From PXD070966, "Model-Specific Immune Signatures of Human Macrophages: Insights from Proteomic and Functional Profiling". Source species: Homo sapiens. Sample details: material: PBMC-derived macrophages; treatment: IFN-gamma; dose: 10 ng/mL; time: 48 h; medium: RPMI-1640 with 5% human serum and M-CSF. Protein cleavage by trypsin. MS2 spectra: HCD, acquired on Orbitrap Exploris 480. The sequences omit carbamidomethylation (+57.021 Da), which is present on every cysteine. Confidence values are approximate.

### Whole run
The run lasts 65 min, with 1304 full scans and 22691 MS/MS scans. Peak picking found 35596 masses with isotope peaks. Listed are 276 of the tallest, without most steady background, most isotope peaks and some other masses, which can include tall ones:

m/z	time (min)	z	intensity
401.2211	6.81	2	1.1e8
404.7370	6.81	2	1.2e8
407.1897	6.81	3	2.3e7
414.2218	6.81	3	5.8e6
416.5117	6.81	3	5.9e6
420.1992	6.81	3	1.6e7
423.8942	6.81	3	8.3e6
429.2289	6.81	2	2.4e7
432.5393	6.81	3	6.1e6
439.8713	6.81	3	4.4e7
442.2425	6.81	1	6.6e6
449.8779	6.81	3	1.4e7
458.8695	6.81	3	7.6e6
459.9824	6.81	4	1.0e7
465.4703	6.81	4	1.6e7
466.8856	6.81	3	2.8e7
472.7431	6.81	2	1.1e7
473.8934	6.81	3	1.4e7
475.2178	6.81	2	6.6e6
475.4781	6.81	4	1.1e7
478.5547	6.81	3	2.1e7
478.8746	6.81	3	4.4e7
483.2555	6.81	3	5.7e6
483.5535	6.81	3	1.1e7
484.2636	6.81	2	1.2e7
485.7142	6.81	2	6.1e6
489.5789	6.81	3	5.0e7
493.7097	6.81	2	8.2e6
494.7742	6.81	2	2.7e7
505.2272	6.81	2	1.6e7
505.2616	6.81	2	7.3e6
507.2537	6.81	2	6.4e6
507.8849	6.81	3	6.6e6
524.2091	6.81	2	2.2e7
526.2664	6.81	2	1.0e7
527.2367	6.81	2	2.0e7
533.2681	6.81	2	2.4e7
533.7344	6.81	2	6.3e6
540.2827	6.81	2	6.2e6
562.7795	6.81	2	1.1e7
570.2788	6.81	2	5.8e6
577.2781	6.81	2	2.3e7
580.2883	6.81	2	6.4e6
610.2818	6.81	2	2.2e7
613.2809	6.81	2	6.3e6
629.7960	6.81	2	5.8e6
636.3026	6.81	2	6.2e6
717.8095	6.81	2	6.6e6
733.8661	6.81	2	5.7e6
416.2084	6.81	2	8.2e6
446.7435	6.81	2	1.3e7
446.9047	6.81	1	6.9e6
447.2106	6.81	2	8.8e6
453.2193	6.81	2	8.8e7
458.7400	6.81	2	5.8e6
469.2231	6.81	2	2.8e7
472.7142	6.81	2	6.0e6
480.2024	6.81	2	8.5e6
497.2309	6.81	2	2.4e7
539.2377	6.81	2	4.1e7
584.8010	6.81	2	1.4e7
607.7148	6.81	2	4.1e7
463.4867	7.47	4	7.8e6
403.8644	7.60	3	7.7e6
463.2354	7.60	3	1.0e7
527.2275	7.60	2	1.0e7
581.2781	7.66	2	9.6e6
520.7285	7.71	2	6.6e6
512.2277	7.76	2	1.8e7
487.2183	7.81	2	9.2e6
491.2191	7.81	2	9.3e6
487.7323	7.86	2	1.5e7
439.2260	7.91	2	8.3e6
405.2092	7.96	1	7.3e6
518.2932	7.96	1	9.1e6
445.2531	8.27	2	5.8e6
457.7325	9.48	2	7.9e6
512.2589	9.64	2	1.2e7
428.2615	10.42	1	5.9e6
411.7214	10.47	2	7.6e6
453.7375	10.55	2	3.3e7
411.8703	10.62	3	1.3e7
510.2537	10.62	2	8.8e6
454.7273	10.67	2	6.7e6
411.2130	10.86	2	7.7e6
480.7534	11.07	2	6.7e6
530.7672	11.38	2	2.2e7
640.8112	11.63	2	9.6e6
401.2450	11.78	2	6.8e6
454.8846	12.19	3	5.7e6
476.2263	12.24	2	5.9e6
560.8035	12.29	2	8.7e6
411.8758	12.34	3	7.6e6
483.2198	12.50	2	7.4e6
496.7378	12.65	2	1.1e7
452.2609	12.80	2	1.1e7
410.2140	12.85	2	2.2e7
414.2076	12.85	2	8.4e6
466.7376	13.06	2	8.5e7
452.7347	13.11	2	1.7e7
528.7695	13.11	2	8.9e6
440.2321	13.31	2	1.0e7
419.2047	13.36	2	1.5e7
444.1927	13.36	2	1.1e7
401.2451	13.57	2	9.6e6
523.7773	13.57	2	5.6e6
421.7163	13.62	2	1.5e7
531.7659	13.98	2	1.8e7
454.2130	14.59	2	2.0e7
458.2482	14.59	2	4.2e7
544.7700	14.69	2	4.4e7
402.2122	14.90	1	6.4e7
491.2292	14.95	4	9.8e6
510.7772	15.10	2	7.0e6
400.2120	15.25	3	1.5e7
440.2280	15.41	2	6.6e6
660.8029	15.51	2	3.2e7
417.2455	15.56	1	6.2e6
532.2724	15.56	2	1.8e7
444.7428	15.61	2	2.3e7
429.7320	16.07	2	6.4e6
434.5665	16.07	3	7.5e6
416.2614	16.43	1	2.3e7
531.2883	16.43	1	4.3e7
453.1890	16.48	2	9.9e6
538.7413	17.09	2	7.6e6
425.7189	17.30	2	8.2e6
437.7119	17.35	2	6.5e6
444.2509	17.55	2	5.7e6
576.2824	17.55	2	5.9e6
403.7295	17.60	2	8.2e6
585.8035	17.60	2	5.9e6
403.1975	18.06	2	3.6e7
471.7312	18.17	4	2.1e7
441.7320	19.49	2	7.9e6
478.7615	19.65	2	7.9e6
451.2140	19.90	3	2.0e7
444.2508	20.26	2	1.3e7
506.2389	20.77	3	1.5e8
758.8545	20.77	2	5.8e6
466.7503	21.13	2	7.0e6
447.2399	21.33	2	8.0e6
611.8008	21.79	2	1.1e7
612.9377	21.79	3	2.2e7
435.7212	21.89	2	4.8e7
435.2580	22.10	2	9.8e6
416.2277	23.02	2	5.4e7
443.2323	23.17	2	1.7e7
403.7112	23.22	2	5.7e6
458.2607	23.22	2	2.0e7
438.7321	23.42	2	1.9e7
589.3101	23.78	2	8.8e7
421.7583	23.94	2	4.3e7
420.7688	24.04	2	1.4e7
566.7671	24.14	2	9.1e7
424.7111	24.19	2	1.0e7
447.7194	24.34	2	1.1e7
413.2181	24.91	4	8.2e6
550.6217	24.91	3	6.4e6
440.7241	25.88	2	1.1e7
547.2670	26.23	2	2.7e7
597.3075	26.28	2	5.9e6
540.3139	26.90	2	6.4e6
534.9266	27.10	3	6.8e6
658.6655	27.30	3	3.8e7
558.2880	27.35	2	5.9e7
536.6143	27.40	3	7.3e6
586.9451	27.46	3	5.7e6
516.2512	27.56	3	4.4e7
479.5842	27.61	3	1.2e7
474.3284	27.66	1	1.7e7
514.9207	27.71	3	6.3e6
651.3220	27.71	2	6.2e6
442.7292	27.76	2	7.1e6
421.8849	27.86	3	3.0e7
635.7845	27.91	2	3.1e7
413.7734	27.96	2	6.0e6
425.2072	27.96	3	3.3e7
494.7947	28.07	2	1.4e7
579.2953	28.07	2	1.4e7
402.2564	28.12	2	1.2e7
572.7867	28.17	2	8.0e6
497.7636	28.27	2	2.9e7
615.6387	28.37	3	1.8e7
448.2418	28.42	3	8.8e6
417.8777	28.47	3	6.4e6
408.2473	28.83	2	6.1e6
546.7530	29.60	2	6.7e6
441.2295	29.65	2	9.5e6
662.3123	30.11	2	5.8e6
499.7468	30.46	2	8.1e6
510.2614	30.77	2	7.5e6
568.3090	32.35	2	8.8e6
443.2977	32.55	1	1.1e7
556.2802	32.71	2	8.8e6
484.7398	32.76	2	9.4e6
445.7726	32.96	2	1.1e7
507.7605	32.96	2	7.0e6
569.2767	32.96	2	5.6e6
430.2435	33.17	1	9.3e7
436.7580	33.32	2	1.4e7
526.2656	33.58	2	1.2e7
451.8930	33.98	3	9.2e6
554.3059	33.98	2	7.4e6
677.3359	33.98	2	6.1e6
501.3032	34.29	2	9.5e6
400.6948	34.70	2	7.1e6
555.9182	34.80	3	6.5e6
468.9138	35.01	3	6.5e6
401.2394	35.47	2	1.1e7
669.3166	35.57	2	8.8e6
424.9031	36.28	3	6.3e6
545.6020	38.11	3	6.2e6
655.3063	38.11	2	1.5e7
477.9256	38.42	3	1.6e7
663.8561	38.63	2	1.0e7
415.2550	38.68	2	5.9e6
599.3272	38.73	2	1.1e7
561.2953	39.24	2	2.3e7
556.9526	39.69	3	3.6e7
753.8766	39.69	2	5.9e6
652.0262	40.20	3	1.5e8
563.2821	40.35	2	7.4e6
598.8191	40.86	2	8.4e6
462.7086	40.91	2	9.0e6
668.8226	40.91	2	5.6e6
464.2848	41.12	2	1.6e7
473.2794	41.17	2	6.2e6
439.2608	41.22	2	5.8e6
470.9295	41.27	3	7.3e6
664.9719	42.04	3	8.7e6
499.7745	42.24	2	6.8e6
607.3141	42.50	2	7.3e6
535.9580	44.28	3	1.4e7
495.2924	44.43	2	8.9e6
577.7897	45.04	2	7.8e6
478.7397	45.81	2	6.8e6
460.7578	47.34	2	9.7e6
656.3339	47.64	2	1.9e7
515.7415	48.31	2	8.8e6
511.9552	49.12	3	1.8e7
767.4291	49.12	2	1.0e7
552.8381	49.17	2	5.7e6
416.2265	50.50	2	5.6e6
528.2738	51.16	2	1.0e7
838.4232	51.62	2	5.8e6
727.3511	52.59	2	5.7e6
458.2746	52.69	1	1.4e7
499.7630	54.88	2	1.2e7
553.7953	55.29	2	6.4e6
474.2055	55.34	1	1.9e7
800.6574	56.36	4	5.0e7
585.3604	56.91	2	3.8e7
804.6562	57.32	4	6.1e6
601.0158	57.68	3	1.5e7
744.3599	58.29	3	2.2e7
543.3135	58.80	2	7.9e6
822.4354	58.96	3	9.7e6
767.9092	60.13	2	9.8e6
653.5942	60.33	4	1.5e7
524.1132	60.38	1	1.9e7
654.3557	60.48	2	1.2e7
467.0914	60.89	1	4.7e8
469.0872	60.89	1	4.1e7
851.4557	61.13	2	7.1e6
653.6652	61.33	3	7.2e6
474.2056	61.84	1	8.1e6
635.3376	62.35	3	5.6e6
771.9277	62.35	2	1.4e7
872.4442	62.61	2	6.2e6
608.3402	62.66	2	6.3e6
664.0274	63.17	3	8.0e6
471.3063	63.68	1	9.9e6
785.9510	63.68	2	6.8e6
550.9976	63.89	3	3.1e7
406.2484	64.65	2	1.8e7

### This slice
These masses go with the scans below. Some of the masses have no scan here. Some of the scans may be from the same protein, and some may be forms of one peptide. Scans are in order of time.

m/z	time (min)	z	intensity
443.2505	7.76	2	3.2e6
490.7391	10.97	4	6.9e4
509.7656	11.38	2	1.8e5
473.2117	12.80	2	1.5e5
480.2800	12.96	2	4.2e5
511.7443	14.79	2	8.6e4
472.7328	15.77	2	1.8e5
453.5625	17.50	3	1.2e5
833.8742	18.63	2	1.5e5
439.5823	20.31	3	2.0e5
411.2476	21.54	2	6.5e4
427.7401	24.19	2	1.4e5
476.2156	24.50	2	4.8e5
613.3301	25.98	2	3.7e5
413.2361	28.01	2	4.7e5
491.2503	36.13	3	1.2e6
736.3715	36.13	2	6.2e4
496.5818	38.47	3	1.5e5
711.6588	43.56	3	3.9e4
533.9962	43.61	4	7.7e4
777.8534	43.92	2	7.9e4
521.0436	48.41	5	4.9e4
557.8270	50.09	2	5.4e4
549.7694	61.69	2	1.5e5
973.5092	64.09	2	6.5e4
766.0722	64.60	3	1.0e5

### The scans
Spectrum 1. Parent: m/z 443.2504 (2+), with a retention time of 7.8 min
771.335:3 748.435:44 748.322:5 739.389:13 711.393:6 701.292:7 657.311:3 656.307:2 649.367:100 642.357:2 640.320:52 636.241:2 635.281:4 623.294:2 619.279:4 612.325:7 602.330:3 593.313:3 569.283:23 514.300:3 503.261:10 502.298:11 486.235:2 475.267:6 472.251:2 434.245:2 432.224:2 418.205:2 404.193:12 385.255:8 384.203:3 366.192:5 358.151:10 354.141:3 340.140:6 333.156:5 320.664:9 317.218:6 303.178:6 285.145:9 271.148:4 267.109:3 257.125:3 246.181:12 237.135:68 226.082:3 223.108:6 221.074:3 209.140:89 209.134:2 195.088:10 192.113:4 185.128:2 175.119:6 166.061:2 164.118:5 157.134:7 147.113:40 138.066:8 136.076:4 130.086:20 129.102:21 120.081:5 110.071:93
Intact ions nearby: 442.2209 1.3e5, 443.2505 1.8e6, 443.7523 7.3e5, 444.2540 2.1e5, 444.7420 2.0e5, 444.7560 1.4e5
Fragment matches:
- y1 +K, 147.11
- y2 +V, 246.18
- y3 +A, 317.22
- y5 +GQ, 502.30
- y6 +F, 649.37
- y7 +V, 748.44
- b2 +HV, 237.14
- b3 +F, 384.20
- b5 +GQ, 569.28
- b5²⁺, 285.15
- b6 +A, 640.32
- b6²⁺, 320.66
- b7 +V, 739.39
- y1-H2O, 129.10
- y1-NH3, 130.09
- b3-H2O, 366.19
- b6-NH3, 623.29
- a2, 209.14
- a6, 612.33
- a7, 711.39
- precursor-H2O²⁺, 434.25
- internal GQA, 257.13
- internal FGQ, 333.16
- internal FGQA, 404.19
- internal VFGQ, 432.22
- immonium H, 110.07
- immonium F, 120.08
Proposed peptide: HVFGQAVK
Confidence: 99%
Competing matches: nothing close

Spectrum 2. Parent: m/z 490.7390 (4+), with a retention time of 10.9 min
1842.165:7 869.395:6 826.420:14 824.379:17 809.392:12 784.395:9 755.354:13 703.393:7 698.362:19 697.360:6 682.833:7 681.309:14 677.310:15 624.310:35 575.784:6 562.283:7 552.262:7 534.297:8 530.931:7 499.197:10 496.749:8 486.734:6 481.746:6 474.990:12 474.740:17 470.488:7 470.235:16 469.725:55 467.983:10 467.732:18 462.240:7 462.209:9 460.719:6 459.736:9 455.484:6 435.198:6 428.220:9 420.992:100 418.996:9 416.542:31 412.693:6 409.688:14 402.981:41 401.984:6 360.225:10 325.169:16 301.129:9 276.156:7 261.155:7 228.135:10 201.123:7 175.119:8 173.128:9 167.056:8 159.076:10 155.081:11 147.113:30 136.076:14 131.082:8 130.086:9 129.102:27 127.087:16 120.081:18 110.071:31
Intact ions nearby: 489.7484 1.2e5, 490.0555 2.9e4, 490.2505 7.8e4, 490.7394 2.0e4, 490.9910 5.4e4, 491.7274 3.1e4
Fragment matches:
- y1 +K, 147.11
- y2 +N, 261.16
- y2²⁺, 131.08
- y3 +V, 360.23
- y6 +EHA, 697.36
- y7 +S, 784.40
- y8²⁺ +A, 428.22
- y9²⁺ +H, 496.75
- y11²⁺ +GT, 575.78
- y12²⁺ +P, 624.31
- y12³⁺, 416.54
- b4, 499.20
- y1-H2O, 129.10
- y1-NH3, 130.09
- b4-CH4SO, 435.20
- precursor-CH4SO⁴⁺, 474.74
- immonium H, 110.07
- precursor-CH4SO⁴⁺ isotope, 474.99
Proposed peptide: M[Oxidation]DVHITPGTHASEHAVNK
Confidence: 99%
Competing matches: nothing close

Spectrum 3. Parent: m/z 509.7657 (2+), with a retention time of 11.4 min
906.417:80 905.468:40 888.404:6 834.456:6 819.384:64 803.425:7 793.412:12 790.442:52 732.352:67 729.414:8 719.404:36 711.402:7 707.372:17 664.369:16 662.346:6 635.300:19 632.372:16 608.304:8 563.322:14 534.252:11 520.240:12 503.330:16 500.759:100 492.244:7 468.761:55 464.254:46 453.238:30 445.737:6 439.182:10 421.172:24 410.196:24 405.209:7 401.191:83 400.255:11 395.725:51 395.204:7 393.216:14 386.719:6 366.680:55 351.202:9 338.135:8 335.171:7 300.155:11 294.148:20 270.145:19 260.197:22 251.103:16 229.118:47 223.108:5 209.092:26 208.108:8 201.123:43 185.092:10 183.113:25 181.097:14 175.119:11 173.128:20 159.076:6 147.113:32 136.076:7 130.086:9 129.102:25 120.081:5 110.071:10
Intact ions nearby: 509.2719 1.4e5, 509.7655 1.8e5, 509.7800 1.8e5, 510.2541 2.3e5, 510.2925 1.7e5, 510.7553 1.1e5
Fragment matches:
- y1 +K, 147.11
- y2 +M[Oxidation], 294.15
- y3 +V, 393.22
- y4 +A, 464.25
- y5 +V, 563.32
- y6 +T, 664.37
- y7 +E, 793.41
- y8²⁺ +P, 445.74
- y1-H2O, 129.10
- y1-NH3, 130.09
- y4-CH4SO, 400.26
- y7-CH4SO, 729.41
- b2-H2O, 208.11
- b2-NH3, 209.09
- b3-NH3, 338.14
- b4-NH3, 439.18
- b6-H2O, 608.30
- b7-H2O, 707.37
- precursor-H2O²⁺, 500.76
Proposed peptide: QPETVAVM[Oxidation]K
Confidence: 99%
Competing matches: nothing close
Probable second peptide in the scan: ISSPTETER/2 at m/z 510.26, with y1 175.12, b2 201.12, y3 405.21, y4 534.25, y5 635.30, y6 732.35, y7 819.38, y8 906.42

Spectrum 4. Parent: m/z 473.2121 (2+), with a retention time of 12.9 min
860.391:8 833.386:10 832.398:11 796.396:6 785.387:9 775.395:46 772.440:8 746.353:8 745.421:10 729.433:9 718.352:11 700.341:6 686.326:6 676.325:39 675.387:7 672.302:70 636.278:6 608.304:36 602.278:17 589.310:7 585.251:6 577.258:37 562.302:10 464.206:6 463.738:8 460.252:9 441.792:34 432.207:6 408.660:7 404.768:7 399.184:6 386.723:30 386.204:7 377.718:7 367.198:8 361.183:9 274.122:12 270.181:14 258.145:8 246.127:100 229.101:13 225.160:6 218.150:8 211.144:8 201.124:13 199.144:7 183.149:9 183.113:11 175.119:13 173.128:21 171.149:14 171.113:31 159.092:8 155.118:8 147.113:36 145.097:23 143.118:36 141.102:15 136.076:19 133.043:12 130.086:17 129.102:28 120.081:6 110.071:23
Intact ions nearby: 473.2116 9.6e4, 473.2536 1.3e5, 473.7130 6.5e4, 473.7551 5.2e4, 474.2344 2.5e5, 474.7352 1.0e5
Fragment matches:
- y1 +K, 147.11
- y3 +GY, 367.20
- y6 +SAM[Oxidation], 672.30
- y7 +I, 785.39
- b2 +CI, 274.12
- y1-H2O, 129.10
- y1-NH3, 130.09
- y6-CH4SO, 608.30
- a1, 133.04
- a2, 246.13
- precursor-H2O²⁺, 464.21
- immonium Y, 136.08
Proposed peptide: CISAM[Oxidation]GYK
Confidence: 98%
Competing matches: nothing close
Probable second peptide in the scan: AVVVTDGER/2 at m/z 473.25, with b2 171.11, y1 175.12, b3 270.18, y3 361.18, y5 577.26, y6 676.33, y7 775.40

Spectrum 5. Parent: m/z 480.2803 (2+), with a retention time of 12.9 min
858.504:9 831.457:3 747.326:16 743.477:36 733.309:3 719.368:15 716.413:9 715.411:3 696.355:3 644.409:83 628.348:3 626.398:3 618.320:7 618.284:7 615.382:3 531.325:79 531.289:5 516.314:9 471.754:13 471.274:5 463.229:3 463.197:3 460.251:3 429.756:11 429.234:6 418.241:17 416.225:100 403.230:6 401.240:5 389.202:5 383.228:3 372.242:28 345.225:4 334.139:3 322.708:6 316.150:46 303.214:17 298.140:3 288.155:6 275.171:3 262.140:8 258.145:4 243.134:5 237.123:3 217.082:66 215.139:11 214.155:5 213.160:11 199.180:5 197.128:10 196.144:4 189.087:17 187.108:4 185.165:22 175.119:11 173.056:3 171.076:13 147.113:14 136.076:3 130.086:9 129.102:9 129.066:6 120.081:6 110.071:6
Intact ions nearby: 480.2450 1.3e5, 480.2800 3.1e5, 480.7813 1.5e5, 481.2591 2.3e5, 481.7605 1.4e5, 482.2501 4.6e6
Fragment matches:
- y1 +K, 147.11
- y2 +R, 303.21
- y3 +D, 418.24
- y4 +L, 531.33
- y5 +I, 644.41
- y5²⁺, 322.71
- y6 +V, 743.48
- y6²⁺, 372.24
- y7 +D, 858.50
- y7²⁺, 429.76
- b2 +TD, 217.08
- b3 +V, 316.15
- b4 +I, 429.23
- y1-H2O, 129.10
- y1-NH3, 130.09
- y5-H2O, 626.40
- b3-H2O, 298.14
- a2, 189.09
- a3, 288.16
- a4, 401.24
- precursor-H2O²⁺, 471.27
- internal VI-CO, 185.17
- internal VI, 213.16
Proposed peptide: TDVILDRK
Confidence: 99%
Competing matches: nothing close

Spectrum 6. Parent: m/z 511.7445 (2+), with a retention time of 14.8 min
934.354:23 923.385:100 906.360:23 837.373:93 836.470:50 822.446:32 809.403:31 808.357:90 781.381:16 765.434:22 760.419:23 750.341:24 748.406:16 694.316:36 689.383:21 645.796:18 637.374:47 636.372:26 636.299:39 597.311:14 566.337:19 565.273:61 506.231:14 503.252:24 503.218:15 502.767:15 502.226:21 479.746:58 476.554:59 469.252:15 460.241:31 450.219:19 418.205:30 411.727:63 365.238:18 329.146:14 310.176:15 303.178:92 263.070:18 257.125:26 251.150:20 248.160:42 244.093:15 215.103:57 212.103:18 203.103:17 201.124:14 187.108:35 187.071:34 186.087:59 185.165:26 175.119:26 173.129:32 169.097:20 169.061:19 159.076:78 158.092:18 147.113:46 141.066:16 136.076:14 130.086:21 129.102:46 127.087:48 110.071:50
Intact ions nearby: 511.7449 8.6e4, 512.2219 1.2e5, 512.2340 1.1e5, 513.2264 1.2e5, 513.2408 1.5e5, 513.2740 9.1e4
Fragment matches:
- y1 +K, 147.11
- y2 +T, 248.16
- y6, 689.38
- y7 +A, 760.42
- b2 +M[Oxidation]D, 263.07
- y1-H2O, 129.10
- y1-NH3, 130.09
- precursor-CH4SO²⁺, 479.75
Proposed peptide: M[Oxidation]DADINVTK
Confidence: 90%
Competing matches: nothing close
Probable second peptide in the scan: VDNEFDQR/2 at m/z 511.73, with y1 175.12, b2 215.10, y2 303.18, b3 329.15, y3 418.21, y4 565.27, y5 694.32, y6 808.36, y7 923.39

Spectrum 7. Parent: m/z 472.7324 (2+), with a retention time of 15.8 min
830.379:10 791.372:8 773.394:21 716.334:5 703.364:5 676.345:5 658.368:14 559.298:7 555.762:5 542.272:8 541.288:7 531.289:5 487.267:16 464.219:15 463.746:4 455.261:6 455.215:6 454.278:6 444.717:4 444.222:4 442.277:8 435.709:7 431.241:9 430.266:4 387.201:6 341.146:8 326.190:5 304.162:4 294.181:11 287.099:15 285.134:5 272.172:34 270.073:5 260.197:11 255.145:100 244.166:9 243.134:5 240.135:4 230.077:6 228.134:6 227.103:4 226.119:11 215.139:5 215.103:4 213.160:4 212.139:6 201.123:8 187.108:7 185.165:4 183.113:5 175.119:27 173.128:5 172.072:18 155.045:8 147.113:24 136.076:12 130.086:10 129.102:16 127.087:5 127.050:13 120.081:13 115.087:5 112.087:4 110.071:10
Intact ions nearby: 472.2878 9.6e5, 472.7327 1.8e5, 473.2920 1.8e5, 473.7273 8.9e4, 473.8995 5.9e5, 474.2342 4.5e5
Fragment matches:
- y1 +K, 147.11
- y2 +F, 294.18
- y3 +H, 431.24
- y4 +Q, 559.30
- y5 +V, 658.37
- y6 +D, 773.39
- y6²⁺, 387.20
- y7²⁺ +N, 444.22
- b2 +GN, 172.07
- b3 +D, 287.10
- y1-H2O, 129.10
- y1-NH3, 130.09
- y4-H2O, 541.29
- y4-NH3, 542.27
- y7-NH3²⁺, 435.71
- b2-NH3, 155.05
- b3-NH3, 270.07
- precursor-NH3²⁺, 464.22
- immonium H, 110.07
- immonium F, 120.08
Proposed peptide: GNDVQHFK
Confidence: 99%
Competing matches: nothing close

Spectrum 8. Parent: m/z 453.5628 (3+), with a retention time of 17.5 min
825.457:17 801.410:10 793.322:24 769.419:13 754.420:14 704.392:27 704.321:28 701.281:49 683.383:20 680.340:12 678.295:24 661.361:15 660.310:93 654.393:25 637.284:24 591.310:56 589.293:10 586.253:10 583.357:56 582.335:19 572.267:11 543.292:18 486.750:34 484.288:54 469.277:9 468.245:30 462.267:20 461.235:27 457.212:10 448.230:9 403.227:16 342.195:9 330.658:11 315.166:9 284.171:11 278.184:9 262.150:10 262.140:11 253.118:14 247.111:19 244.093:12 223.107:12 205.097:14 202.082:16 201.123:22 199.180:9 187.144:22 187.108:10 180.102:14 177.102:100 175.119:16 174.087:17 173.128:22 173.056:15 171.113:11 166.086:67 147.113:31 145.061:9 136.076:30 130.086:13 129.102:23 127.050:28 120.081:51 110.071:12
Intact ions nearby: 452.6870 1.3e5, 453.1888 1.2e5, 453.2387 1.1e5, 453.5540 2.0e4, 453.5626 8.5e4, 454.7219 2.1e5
Fragment matches:
- y1 +K, 147.11
- y2 +H, 284.17
- y5 +LGQ, 582.34
- y6 +T, 683.38
- y6²⁺, 342.20
- y7 +A, 754.42
- y8 +A, 825.46
- y9²⁺ +M[Oxidation], 486.75
- y10²⁺ +L, 543.29
- b2 +GD, 173.06
- y1-H2O, 129.10
- y1-NH3, 130.09
- a2, 145.06
- immonium H, 110.07
Proposed peptide: GDTLM[Oxidation]AATLGQHK
Confidence: 99%
Competing matches: nothing close

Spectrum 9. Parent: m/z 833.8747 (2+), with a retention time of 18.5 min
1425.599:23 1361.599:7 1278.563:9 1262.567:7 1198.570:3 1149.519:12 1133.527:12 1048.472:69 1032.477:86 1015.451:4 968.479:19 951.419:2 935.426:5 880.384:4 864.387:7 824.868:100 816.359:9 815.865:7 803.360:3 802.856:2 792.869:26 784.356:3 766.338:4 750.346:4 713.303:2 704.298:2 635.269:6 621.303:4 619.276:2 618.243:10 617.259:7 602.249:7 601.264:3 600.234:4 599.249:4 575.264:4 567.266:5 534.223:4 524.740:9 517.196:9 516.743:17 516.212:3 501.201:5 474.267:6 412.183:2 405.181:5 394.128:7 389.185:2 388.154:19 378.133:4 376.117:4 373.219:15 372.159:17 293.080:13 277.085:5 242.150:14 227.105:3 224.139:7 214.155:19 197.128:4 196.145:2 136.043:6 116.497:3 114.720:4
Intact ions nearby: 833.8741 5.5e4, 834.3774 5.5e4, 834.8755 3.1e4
Fragment matches:
- y3 +PTR, 373.22
- y4 +T, 474.27
- y5 +M[Oxidation], 621.30
- y6 +E, 750.35
- y7 +N, 864.39
- y8 +A, 935.43
- y9 +P, 1032.48
- y9²⁺, 516.74
- y10 +T, 1133.53
- y10²⁺, 567.27
- y11 +E, 1262.57
- y12 +M[Dioxidation], 1425.60
- y12²⁺, 713.30
- b2 +QL, 242.15
- b3 +M[Dioxidation], 405.18
- b4 +E, 534.22
- b5 +T, 635.27
- b7 +PA, 803.36
- y9-CH4SO, 968.48
- y9-NH3, 1015.45
- y11-CH4SO, 1198.57
- y12-CH4SO, 1361.60
- y12-H2O²⁺, 704.30
- b2-H2O, 224.14
- b3-NH3, 388.15
- b4-H2O, 516.21
- b4-NH3, 517.20
- b5-H2O, 617.26
- b5-NH3, 618.24
- a2, 214.16
- precursor-H2O²⁺, 824.87
- internal EM[Oxidation], 277.09
- internal M[Dioxidation]E, 293.08
- internal M[Dioxidation]ET-H2O, 376.12
- internal EM[Oxidation]T, 378.13
- internal M[Dioxidation]ET, 394.13
- internal PANE, 412.18
Proposed peptide: QLM[Dioxidation]ETPANEM[Oxidation]TPTR
Confidence: 90%
Competing matches: nothing close

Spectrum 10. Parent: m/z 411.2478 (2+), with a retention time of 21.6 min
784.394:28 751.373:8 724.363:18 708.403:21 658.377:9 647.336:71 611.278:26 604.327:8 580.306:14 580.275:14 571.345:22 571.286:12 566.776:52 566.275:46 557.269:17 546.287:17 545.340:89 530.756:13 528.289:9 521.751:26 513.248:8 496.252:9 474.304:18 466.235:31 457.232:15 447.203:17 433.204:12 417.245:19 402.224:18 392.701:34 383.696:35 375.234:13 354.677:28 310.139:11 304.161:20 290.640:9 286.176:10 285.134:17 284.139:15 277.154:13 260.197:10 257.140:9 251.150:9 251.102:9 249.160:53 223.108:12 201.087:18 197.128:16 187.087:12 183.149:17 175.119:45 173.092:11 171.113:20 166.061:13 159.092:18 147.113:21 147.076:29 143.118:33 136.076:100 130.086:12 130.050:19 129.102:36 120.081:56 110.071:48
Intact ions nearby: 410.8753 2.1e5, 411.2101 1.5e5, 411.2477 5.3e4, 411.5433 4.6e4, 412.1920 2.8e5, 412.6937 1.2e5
Fragment matches:
- y1 +R, 175.12
- y3 +VT, 375.23
- y4 +V, 474.30
- y5 +A, 545.34
- y6 +Y, 708.40
- b2 +LY, 277.15
- a2, 249.16
- immonium Y, 136.08
Proposed peptide: LYAVVTR
Confidence: 80%
Competing matches: nothing close
Probable second peptide in the scan: VAEFHTELER/3 at m/z 410.88, with b2 171.11, y2 304.16, y3 417.25, y4 546.29, y5 647.34, y6 784.39

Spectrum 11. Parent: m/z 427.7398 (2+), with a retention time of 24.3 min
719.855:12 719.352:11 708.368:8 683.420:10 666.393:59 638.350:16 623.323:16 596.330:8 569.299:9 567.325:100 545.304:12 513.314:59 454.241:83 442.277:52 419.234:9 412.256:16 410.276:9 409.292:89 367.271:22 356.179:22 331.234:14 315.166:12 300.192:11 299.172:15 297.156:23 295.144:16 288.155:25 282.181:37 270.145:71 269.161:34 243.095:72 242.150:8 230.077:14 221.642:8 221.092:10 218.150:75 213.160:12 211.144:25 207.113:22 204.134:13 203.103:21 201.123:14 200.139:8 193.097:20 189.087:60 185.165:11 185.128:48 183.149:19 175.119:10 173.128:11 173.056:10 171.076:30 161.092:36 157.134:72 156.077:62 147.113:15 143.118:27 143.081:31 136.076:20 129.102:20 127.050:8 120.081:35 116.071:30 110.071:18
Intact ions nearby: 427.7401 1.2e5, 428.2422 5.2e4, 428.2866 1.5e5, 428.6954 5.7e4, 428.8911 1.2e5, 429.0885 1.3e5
Fragment matches:
- y1 +H, 156.08
- y2 +I, 269.16
- y4 +QG, 454.24
- y5 +I, 567.33
- y6 +V, 666.39
- b2 +TS, 189.09
- b3 +V, 288.16
- b2-H2O, 171.08
- b3-H2O, 270.15
- b6-NH3, 569.30
- a2, 161.09
- internal SVI-H2O, 282.18
- internal IQG, 299.17
- internal SVI, 300.19
- internal IQGI, 412.26
- immonium H, 110.07
Proposed peptide: TSVIQGIH
Confidence: 98%
Competing matches: nothing close

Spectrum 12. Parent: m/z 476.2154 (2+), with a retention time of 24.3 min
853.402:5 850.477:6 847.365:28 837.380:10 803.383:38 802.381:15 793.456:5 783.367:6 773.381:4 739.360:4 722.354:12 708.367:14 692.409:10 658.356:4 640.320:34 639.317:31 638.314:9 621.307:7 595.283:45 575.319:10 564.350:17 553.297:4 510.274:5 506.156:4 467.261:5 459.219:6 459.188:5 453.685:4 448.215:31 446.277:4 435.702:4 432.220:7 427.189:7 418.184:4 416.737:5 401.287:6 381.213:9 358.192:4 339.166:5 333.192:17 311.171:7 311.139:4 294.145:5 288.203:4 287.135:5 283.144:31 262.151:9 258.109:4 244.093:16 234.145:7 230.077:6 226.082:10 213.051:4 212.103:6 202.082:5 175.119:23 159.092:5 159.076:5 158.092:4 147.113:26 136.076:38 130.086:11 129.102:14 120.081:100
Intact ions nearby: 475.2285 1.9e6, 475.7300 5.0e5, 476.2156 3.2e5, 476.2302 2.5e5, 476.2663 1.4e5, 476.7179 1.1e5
Fragment matches:
- y1 +K, 147.11
- y2 +W, 333.19
- y3 +L, 446.28
- y4 +E, 575.32
- y5 +M[Oxidation], 722.35
- y6 +D, 837.38
- b2 +ND, 230.08
- b4 +M[Oxidation]E, 506.16
- y1-H2O, 129.10
- y1-NH3, 130.09
- y5-CH4SO, 658.36
- y6-CH4SO, 773.38
- b2-NH3, 213.05
- a2, 202.08
- immonium W, 159.09
Proposed peptide: NDM[Oxidation]ELWK
Confidence: 90%
Competing matches: nothing close

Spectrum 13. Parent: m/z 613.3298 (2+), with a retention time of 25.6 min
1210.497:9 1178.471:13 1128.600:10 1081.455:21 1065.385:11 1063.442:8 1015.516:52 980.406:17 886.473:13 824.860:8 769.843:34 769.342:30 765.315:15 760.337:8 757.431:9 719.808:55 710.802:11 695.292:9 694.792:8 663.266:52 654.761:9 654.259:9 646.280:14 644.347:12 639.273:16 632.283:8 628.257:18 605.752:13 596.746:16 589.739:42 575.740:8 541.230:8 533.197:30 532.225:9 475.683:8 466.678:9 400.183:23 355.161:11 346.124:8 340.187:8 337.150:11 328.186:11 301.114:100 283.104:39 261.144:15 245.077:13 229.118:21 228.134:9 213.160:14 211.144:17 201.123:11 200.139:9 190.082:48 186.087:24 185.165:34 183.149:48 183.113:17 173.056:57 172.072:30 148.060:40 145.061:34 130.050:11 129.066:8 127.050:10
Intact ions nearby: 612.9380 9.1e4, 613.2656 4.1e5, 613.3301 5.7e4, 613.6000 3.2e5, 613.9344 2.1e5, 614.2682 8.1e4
Fragment matches:
- y5, 644.35
- y6 +L, 757.43
- y7 +E, 886.47
- y8 +E, 1015.52
- y9 +I, 1128.60
- b2 +PI, 211.14
- b3 +E, 340.19
- a2, 183.15
Proposed peptide: PIEELQNVQR
Confidence: 80%
Competing matches: nothing close

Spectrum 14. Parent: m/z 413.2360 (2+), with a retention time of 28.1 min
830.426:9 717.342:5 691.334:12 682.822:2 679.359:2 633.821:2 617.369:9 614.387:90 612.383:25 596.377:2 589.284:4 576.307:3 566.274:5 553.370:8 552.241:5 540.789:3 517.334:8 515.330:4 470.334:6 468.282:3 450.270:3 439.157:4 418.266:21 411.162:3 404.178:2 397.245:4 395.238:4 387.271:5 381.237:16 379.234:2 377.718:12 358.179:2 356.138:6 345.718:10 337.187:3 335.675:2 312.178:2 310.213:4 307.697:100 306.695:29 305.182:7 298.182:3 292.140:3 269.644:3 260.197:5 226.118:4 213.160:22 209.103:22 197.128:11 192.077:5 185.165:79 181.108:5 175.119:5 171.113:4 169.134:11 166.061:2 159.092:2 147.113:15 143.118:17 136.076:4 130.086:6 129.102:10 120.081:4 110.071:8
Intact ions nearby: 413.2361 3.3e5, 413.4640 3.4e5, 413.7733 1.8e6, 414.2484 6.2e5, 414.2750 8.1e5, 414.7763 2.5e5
Fragment matches:
- y1 +K, 147.11
- y2 +L, 260.20
- y4 +PL, 470.33
- y5 +M[Oxidation], 617.37
- y6²⁺ +H, 377.72
- b2 +AH, 209.10
- b3 +M[Oxidation], 356.14
- b5 +PL, 566.27
- b6 +L, 679.36
- y1-H2O, 129.10
- y1-NH3, 130.09
- y5-CH4SO, 553.37
- y6-CH4SO²⁺, 345.72
- b3-CH4SO, 292.14
- a2, 181.11
- precursor-CH4SO²⁺, 381.24
- immonium H, 110.07
Proposed peptide: AHM[Oxidation]PLLK
Confidence: 75%
Competing matches: nothing close

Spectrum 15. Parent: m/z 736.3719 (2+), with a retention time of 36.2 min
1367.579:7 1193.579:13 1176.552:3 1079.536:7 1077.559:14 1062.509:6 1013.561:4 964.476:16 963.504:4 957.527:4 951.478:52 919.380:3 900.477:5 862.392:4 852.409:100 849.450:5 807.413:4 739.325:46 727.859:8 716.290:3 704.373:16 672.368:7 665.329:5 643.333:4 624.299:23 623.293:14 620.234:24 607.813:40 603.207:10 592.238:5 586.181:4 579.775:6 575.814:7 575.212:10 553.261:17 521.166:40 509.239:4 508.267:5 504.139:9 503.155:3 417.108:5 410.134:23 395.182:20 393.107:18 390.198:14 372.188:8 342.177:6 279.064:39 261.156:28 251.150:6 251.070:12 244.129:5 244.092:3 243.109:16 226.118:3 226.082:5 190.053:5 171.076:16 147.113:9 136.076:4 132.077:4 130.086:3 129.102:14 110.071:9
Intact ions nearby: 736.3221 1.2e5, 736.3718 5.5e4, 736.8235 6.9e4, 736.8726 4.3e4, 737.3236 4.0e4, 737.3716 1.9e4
Fragment matches:
- y1 +K, 147.11
- y2 +N, 261.16
- y4 +M[Oxidation]T, 509.24
- y6 +GV, 665.33
- y8 +IA, 849.45
- y9 +D, 964.48
- y10 +L, 1077.56
- y11²⁺ +H, 607.81
- y12²⁺ +A, 643.33
- b3 +WAH, 395.18
- b4 +L, 508.27
- b5 +D, 623.29
- b7 +IA, 807.41
- b9 +GV, 963.50
- y1-H2O, 129.10
- y1-NH3, 130.09
- y2-NH3, 244.13
- y7-CH4SO, 672.37
- y9-CH4SO, 900.48
- y10-CH4SO, 1013.56
- y11-CH4SO²⁺, 575.81
- b11-H2O, 1193.58
- precursor-CH4SO²⁺, 704.37
- precursor-NH3²⁺, 727.86
- immonium H, 110.07
Proposed peptide: WAHLDIAGVM[Oxidation]TNK
Confidence: 99%
Competing matches: nothing close

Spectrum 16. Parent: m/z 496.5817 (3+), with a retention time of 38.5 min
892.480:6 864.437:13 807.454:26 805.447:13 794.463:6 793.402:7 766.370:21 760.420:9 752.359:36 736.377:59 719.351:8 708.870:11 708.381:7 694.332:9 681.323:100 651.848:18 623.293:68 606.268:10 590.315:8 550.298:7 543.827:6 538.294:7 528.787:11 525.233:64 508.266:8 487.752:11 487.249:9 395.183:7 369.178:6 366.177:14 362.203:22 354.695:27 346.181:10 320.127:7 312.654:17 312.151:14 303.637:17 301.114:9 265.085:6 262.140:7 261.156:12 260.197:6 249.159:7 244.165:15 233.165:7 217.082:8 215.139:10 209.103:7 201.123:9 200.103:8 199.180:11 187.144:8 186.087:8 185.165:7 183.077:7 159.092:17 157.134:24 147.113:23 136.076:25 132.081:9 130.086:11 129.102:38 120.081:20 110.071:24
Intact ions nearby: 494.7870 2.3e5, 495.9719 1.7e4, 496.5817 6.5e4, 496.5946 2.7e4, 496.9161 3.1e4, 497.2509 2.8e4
Compared with scan 15, the neutral mass is about 15.99 Da heavier. Recurring here: that scan's b3, b4, b5, y1 and y2. Moved by the same mass: scan 15's y4 to 525.23, y6 to 681.32.
Fragment matches:
- y1 +K, 147.11
- y2 +N, 261.16
- y3 +T, 362.20
- y4 +M[Dioxidation], 525.23
- y5²⁺ +V, 312.65
- y6 +G, 681.32
- y7 +A, 752.36
- b3 +WAH, 395.18
- b4 +L, 508.27
- b5 +D, 623.29
- b5²⁺, 312.15
- b6 +I, 736.38
- b8 +AG, 864.44
- y1-H2O, 129.10
- y1-NH3, 130.09
- a6, 708.38
- internal AH, 209.10
- internal M[Dioxidation]T, 265.09
- internal GVM[Dioxidation], 320.13
- internal HLD, 366.18
- immonium H, 110.07
- immonium W, 159.09
Proposed peptide: WAHLDIAGVM[Dioxidation]TNK
Confidence: 90%
Competing matches: nothing close

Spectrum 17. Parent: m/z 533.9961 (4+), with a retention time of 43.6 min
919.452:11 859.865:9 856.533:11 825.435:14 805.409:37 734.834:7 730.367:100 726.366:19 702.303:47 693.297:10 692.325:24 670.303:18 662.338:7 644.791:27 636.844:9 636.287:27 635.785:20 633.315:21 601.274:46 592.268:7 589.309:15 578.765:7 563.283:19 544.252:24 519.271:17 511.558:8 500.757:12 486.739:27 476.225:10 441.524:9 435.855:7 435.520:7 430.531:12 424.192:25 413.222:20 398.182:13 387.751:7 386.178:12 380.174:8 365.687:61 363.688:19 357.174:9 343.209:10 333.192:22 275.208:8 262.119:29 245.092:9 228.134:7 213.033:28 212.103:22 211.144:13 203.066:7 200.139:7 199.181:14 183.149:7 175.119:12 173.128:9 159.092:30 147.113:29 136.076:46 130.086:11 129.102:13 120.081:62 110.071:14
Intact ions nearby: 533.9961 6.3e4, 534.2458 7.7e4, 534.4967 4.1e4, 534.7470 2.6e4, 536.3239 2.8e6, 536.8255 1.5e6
Fragment matches:
- y1 +K, 147.11
- y2 +W, 333.19
- y3 +W, 519.27
- y4 +N, 633.32
- y5 +P, 730.37
- y5²⁺, 365.69
- b4, 476.23
- b5 +I, 589.31
- b6 +H, 726.37
- b6²⁺, 363.69
- b7 +V, 825.44
- b7²⁺, 413.22
- b8²⁺ +M[Oxidation], 486.74
- b9²⁺ +D, 544.25
- b10²⁺ +N, 601.27
- b11²⁺ +S, 644.79
- b12²⁺ +D, 702.30
- y1-H2O, 129.10
- y1-NH3, 130.09
- y5-NH3²⁺, 357.17
- b10-H2O²⁺, 592.27
- b11-H2O²⁺, 635.79
- b12-H2O²⁺, 693.30
- internal SD, 203.07
- internal PN, 212.10
- internal PNW, 398.18
- immonium H, 110.07
- immonium F, 120.08
- immonium W, 159.09
- b11-H2O²⁺ isotope, 636.29
Proposed peptide: RGDFIHVM[Oxidation]DNSDPNWWK
Confidence: 99%
Competing matches: nothing close
Probable second peptide in the scan: FNLETEWK/2 at m/z 533.76, with b2 262.12, y4 563.28, y5 692.33, y6 805.41, y7 919.45

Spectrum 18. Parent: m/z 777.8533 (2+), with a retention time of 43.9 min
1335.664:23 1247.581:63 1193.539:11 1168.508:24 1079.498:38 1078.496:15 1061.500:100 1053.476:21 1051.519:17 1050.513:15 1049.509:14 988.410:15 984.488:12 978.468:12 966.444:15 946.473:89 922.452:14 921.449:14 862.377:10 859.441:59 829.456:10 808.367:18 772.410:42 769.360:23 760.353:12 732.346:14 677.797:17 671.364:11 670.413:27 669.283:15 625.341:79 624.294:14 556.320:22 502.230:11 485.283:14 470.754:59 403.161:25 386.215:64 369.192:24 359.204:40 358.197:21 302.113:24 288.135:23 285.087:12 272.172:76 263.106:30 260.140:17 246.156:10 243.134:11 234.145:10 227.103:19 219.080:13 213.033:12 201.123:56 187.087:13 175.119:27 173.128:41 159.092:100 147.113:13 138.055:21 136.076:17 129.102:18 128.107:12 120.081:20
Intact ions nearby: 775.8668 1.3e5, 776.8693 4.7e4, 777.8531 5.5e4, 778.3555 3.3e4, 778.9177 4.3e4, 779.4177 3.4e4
Fragment matches: none
Proposed peptide: not identified

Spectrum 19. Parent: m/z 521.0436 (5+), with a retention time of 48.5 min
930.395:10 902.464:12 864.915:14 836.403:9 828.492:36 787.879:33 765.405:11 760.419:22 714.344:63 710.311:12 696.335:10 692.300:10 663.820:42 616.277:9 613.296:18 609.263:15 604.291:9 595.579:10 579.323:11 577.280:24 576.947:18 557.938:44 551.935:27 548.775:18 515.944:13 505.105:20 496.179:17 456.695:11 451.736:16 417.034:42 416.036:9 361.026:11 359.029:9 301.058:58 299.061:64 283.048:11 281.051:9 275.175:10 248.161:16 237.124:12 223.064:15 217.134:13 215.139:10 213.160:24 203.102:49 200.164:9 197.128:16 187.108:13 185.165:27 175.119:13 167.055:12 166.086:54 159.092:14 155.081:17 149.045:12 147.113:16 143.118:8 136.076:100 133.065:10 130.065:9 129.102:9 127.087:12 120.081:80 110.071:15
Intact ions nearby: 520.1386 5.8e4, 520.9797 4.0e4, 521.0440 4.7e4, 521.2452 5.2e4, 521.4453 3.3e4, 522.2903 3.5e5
Fragment matches:
- y1 +R, 175.12
- y4 +YQL, 579.32
- y5 +W, 765.41
- y6 +H, 902.46
- y6²⁺, 451.74
- y8²⁺ +GH, 548.78
- y9²⁺ +E, 613.30
- y10²⁺ +T, 663.82
- y11²⁺ +T, 714.34
- y12²⁺ +F, 787.88
- y13²⁺ +P, 836.40
- y13³⁺, 557.94
- y14²⁺ +G, 864.92
- y14³⁺, 576.95
- b4, 496.18
- b5 +L, 609.26
- b6 +T, 710.31
- b8 +YG, 930.40
- y9-H2O²⁺, 604.29
- b6-H2O, 692.30
- b8-H2O²⁺, 456.70
- internal GP-CO, 127.09
- internal GP, 155.08
- internal LT-H2O, 197.13
- internal TT, 203.10
- internal LT, 215.14
- immonium H, 110.07
- immonium F, 120.08
- immonium Y, 136.08
- immonium W, 159.09
- y14³⁺ isotope, 577.28
Proposed peptide: DQHDLTYGPFTTEGHHWYQLR
Confidence: 99%
Competing matches: nothing close

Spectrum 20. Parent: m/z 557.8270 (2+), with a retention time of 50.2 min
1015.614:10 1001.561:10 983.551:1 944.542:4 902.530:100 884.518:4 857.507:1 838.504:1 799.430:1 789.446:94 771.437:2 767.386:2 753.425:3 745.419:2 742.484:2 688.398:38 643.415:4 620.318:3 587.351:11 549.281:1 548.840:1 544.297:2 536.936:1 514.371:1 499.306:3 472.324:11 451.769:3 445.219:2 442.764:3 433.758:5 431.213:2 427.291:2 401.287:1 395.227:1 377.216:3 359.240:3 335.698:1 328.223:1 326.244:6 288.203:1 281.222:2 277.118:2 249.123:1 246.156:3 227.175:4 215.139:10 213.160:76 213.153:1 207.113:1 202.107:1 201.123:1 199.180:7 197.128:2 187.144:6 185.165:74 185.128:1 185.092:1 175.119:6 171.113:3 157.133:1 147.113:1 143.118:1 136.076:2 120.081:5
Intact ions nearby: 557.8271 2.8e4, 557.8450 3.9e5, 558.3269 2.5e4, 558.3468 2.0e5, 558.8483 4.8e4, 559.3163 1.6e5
Fragment matches:
- y1 +R, 175.12
- y2 +L, 288.20
- y3 +L, 401.29
- y4 +L, 514.37
- y5 +E, 643.42
- y6 +V, 742.48
- y7 +D, 857.51
- y8 +S, 944.54
- y9 +G, 1001.56
- b2 +IG, 171.11
- y9-H2O, 983.55
- a2, 143.12
Proposed peptide: IGSDVELLLR
Confidence: 90%
Competing matches: nothing close
Probable second peptide in the scan: VLITTDLLAR/2 at m/z 557.84, with b2 213.16, y2 246.16, b3 326.24, y3 359.24, b4 427.29, y4 472.32, y5 587.35, y6 688.40, y7 789.45, y8 902.53, y9 1015.61

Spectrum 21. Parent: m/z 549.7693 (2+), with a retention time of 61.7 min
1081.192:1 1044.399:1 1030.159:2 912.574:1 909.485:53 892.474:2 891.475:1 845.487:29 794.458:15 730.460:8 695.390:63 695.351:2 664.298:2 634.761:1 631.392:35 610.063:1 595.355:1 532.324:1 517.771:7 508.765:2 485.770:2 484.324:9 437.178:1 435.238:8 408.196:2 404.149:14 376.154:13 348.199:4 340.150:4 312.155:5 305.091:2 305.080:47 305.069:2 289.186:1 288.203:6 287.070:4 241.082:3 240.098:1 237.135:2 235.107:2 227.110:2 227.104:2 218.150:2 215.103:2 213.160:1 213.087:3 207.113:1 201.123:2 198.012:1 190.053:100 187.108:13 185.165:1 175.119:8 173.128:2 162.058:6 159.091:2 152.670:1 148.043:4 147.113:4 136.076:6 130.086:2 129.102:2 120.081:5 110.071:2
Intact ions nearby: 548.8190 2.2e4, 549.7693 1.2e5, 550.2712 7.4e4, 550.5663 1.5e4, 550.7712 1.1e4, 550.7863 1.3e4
Fragment matches:
- y1 +R, 175.12
- y2 +I, 288.20
- y3 +M[Oxidation], 435.24
- y5 +FL, 695.39
- y5²⁺, 348.20
- y6 +V, 794.46
- y7 +D, 909.49
- b1 +[Acetyl]-M[Oxidation], 190.05
- b2 +D, 305.08
- b3 +V, 404.15
- b5 +FL, 664.30
- y4-CH4SO, 484.32
- y5-CH4SO, 631.39
- y6-CH4SO, 730.46
- y7-CH4SO, 845.49
- y7-H2O, 891.48
- b2-CH4SO, 241.08
- b2-H2O, 287.07
- b3-CH4SO, 340.15
- a1, 162.06
- a3, 376.15
- precursor-CH4SO²⁺, 517.77
- internal DV-CO, 187.11
- internal DV, 215.10
- internal FLM[Oxidation], 408.20
- immonium F, 120.08
- y7-H2O isotope, 892.47
Proposed peptide: [Acetyl]-M[Oxidation]DVFLM[Oxidation]IR
Confidence: 99%
Competing matches: nothing close

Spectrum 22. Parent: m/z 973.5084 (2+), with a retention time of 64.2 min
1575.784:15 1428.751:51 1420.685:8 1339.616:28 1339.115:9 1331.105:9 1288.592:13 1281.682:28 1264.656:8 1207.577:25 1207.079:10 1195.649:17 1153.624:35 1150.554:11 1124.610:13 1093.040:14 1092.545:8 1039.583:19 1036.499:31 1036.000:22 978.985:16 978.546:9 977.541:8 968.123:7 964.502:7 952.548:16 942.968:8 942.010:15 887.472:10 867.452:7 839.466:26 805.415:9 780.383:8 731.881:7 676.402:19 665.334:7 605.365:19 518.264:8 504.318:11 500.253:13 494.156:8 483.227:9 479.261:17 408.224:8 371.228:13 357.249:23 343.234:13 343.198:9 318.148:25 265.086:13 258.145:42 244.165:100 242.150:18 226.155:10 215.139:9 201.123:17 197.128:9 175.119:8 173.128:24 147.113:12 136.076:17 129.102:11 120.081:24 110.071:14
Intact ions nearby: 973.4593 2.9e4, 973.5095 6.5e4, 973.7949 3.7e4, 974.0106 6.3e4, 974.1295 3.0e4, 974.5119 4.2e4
Fragment matches:
- y1 +K, 147.11
- y2 +P, 244.17
- y3 +L, 357.25
- y4 +F, 504.32
- y5 +T, 605.37
- y6 +A, 676.40
- y7 +Y, 839.47
- y8 +L, 952.55
- y9 +S, 1039.58
- y10 +N, 1153.62
- y11 +Q, 1281.68
- y12 +F, 1428.75
- y13 +M[Oxidation], 1575.78
- b2 +SI, 201.12
- b3 +G, 258.15
- b4 +L, 371.23
- b5 +M[Oxidation], 518.26
- b6 +F, 665.33
- y1-H2O, 129.10
- y2-H2O, 226.16
- y11-NH3, 1264.66
- b5-H2O, 500.25
- a2, 173.13
- a4, 343.23
- precursor-H2O²⁺, 964.50
- internal GLM[Oxidation], 318.15
- internal YATF, 483.23
- immonium F, 120.08
- immonium Y, 136.08
Proposed peptide: SIGLM[Oxidation]FQNSLYATFLPK
Confidence: 99%
Competing matches: nothing close

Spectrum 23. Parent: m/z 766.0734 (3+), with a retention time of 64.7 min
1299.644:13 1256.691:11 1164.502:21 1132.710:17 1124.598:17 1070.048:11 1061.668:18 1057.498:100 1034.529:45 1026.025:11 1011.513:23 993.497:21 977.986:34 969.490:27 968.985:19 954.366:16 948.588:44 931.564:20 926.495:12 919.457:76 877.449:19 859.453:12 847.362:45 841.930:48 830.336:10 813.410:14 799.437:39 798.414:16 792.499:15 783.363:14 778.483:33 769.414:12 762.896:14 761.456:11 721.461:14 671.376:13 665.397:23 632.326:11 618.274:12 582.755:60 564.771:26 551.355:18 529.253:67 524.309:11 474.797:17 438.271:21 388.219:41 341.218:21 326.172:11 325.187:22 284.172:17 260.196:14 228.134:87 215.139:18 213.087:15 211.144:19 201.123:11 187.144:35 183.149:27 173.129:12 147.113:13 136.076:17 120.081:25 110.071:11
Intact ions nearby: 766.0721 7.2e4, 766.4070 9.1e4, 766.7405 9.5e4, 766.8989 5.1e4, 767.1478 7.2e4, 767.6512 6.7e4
Fragment matches:
- y1 +K, 147.11
- y4 +PSG, 388.22
- y8, 954.37
- y10 +PL, 1164.50
- y10²⁺, 582.76
- y11²⁺ +A, 618.27
- b2 +LN, 228.13
- b3 +L, 341.22
- b4 +P, 438.27
- b5 +I, 551.36
- b6 +N, 665.40
- b7 +I, 778.48
- b9 +IG, 948.59
- b10 +L, 1061.67
- b11 +A, 1132.71
- y18-H2O²⁺, 969.49
- b7-NH3, 761.46
- b9-NH3, 931.56
- internal NLP, 325.19
Proposed peptide: LNLPINIIGLAPLCENM[Dioxidation]PSGK
Confidence: 85%
Competing matches: nothing close

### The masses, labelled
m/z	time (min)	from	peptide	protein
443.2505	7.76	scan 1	HVFGQAVK	CORO1C
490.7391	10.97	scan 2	M[Oxidation]DVHITPGTHASEHAVNK	CIAO2B
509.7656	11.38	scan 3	QPETVAVM[Oxidation]K	CPM
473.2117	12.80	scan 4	CISAM[Oxidation]GYK	LPXN
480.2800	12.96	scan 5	TDVILDRK	NMES1
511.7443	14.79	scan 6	M[Oxidation]DADINVTK	FNBP1
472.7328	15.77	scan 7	GNDVQHFK	GRB2
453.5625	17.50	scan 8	GDTLM[Oxidation]AATLGQHK	GALNS
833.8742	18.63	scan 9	QLM[Dioxidation]ETPANEM[Oxidation]TPTR	LAP3
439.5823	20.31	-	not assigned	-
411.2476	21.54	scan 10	LYAVVTR (uncertain)	-
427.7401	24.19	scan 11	TSVIQGIH	LYRM7
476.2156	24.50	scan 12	NDM[Oxidation]ELWK	CYP27A1
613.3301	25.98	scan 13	PIEELQNVQR (uncertain)	NMES1, if the peptide is right
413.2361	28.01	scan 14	AHM[Oxidation]PLLK (uncertain)	CYP27A1, if the peptide is right
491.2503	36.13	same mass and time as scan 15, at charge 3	WAHLDIAGVM[Oxidation]TNK	LAP3
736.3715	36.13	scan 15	WAHLDIAGVM[Oxidation]TNK	LAP3
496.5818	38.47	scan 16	WAHLDIAGVM[Dioxidation]TNK	LAP3
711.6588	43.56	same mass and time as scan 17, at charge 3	RGDFIHVM[Oxidation]DNSDPNWWK	GRB2
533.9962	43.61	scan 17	RGDFIHVM[Oxidation]DNSDPNWWK	GRB2
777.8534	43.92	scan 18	not assigned	-
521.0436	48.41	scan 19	DQHDLTYGPFTTEGHHWYQLR	CYP27A1
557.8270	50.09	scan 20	IGSDVELLLR	LYRM7
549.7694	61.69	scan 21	[Acetyl]-M[Oxidation]DVFLM[Oxidation]IR	ELOB
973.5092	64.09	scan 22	SIGLM[Oxidation]FQNSLYATFLPK	CYP27A1
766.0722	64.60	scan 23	LNLPINIIGLAPLCENM[Dioxidation]PSGK	LAP3

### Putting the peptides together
- Scans 7 and 17: 2 peptides of Growth factor receptor-bound protein 2 (GRB2, P62993). These scans cover residues 102-109 and 179-195 of its 217 residues.
- Scans 9, 15, 16 and 23: 3 peptides of Cytosol aminopeptidase (LAP3, P28838). These scans cover residues 201-214, 322-342 and 477-489 of its 519 residues.
- Scans 11 and 20: 2 peptides of Complex III assembly factor LYRM7 (LYRM7, Q5U5X0). These scans cover residues 58-75 of its 104 residues.
- Scans 12, 19 and 22: 3 peptides of Sterol 26-hydroxylase, mitochondrial (CYP27A1, Q02318). These scans cover residues 128-134, 138-158 and 243-259 of its 531 residues. Scan 14 may belong here too.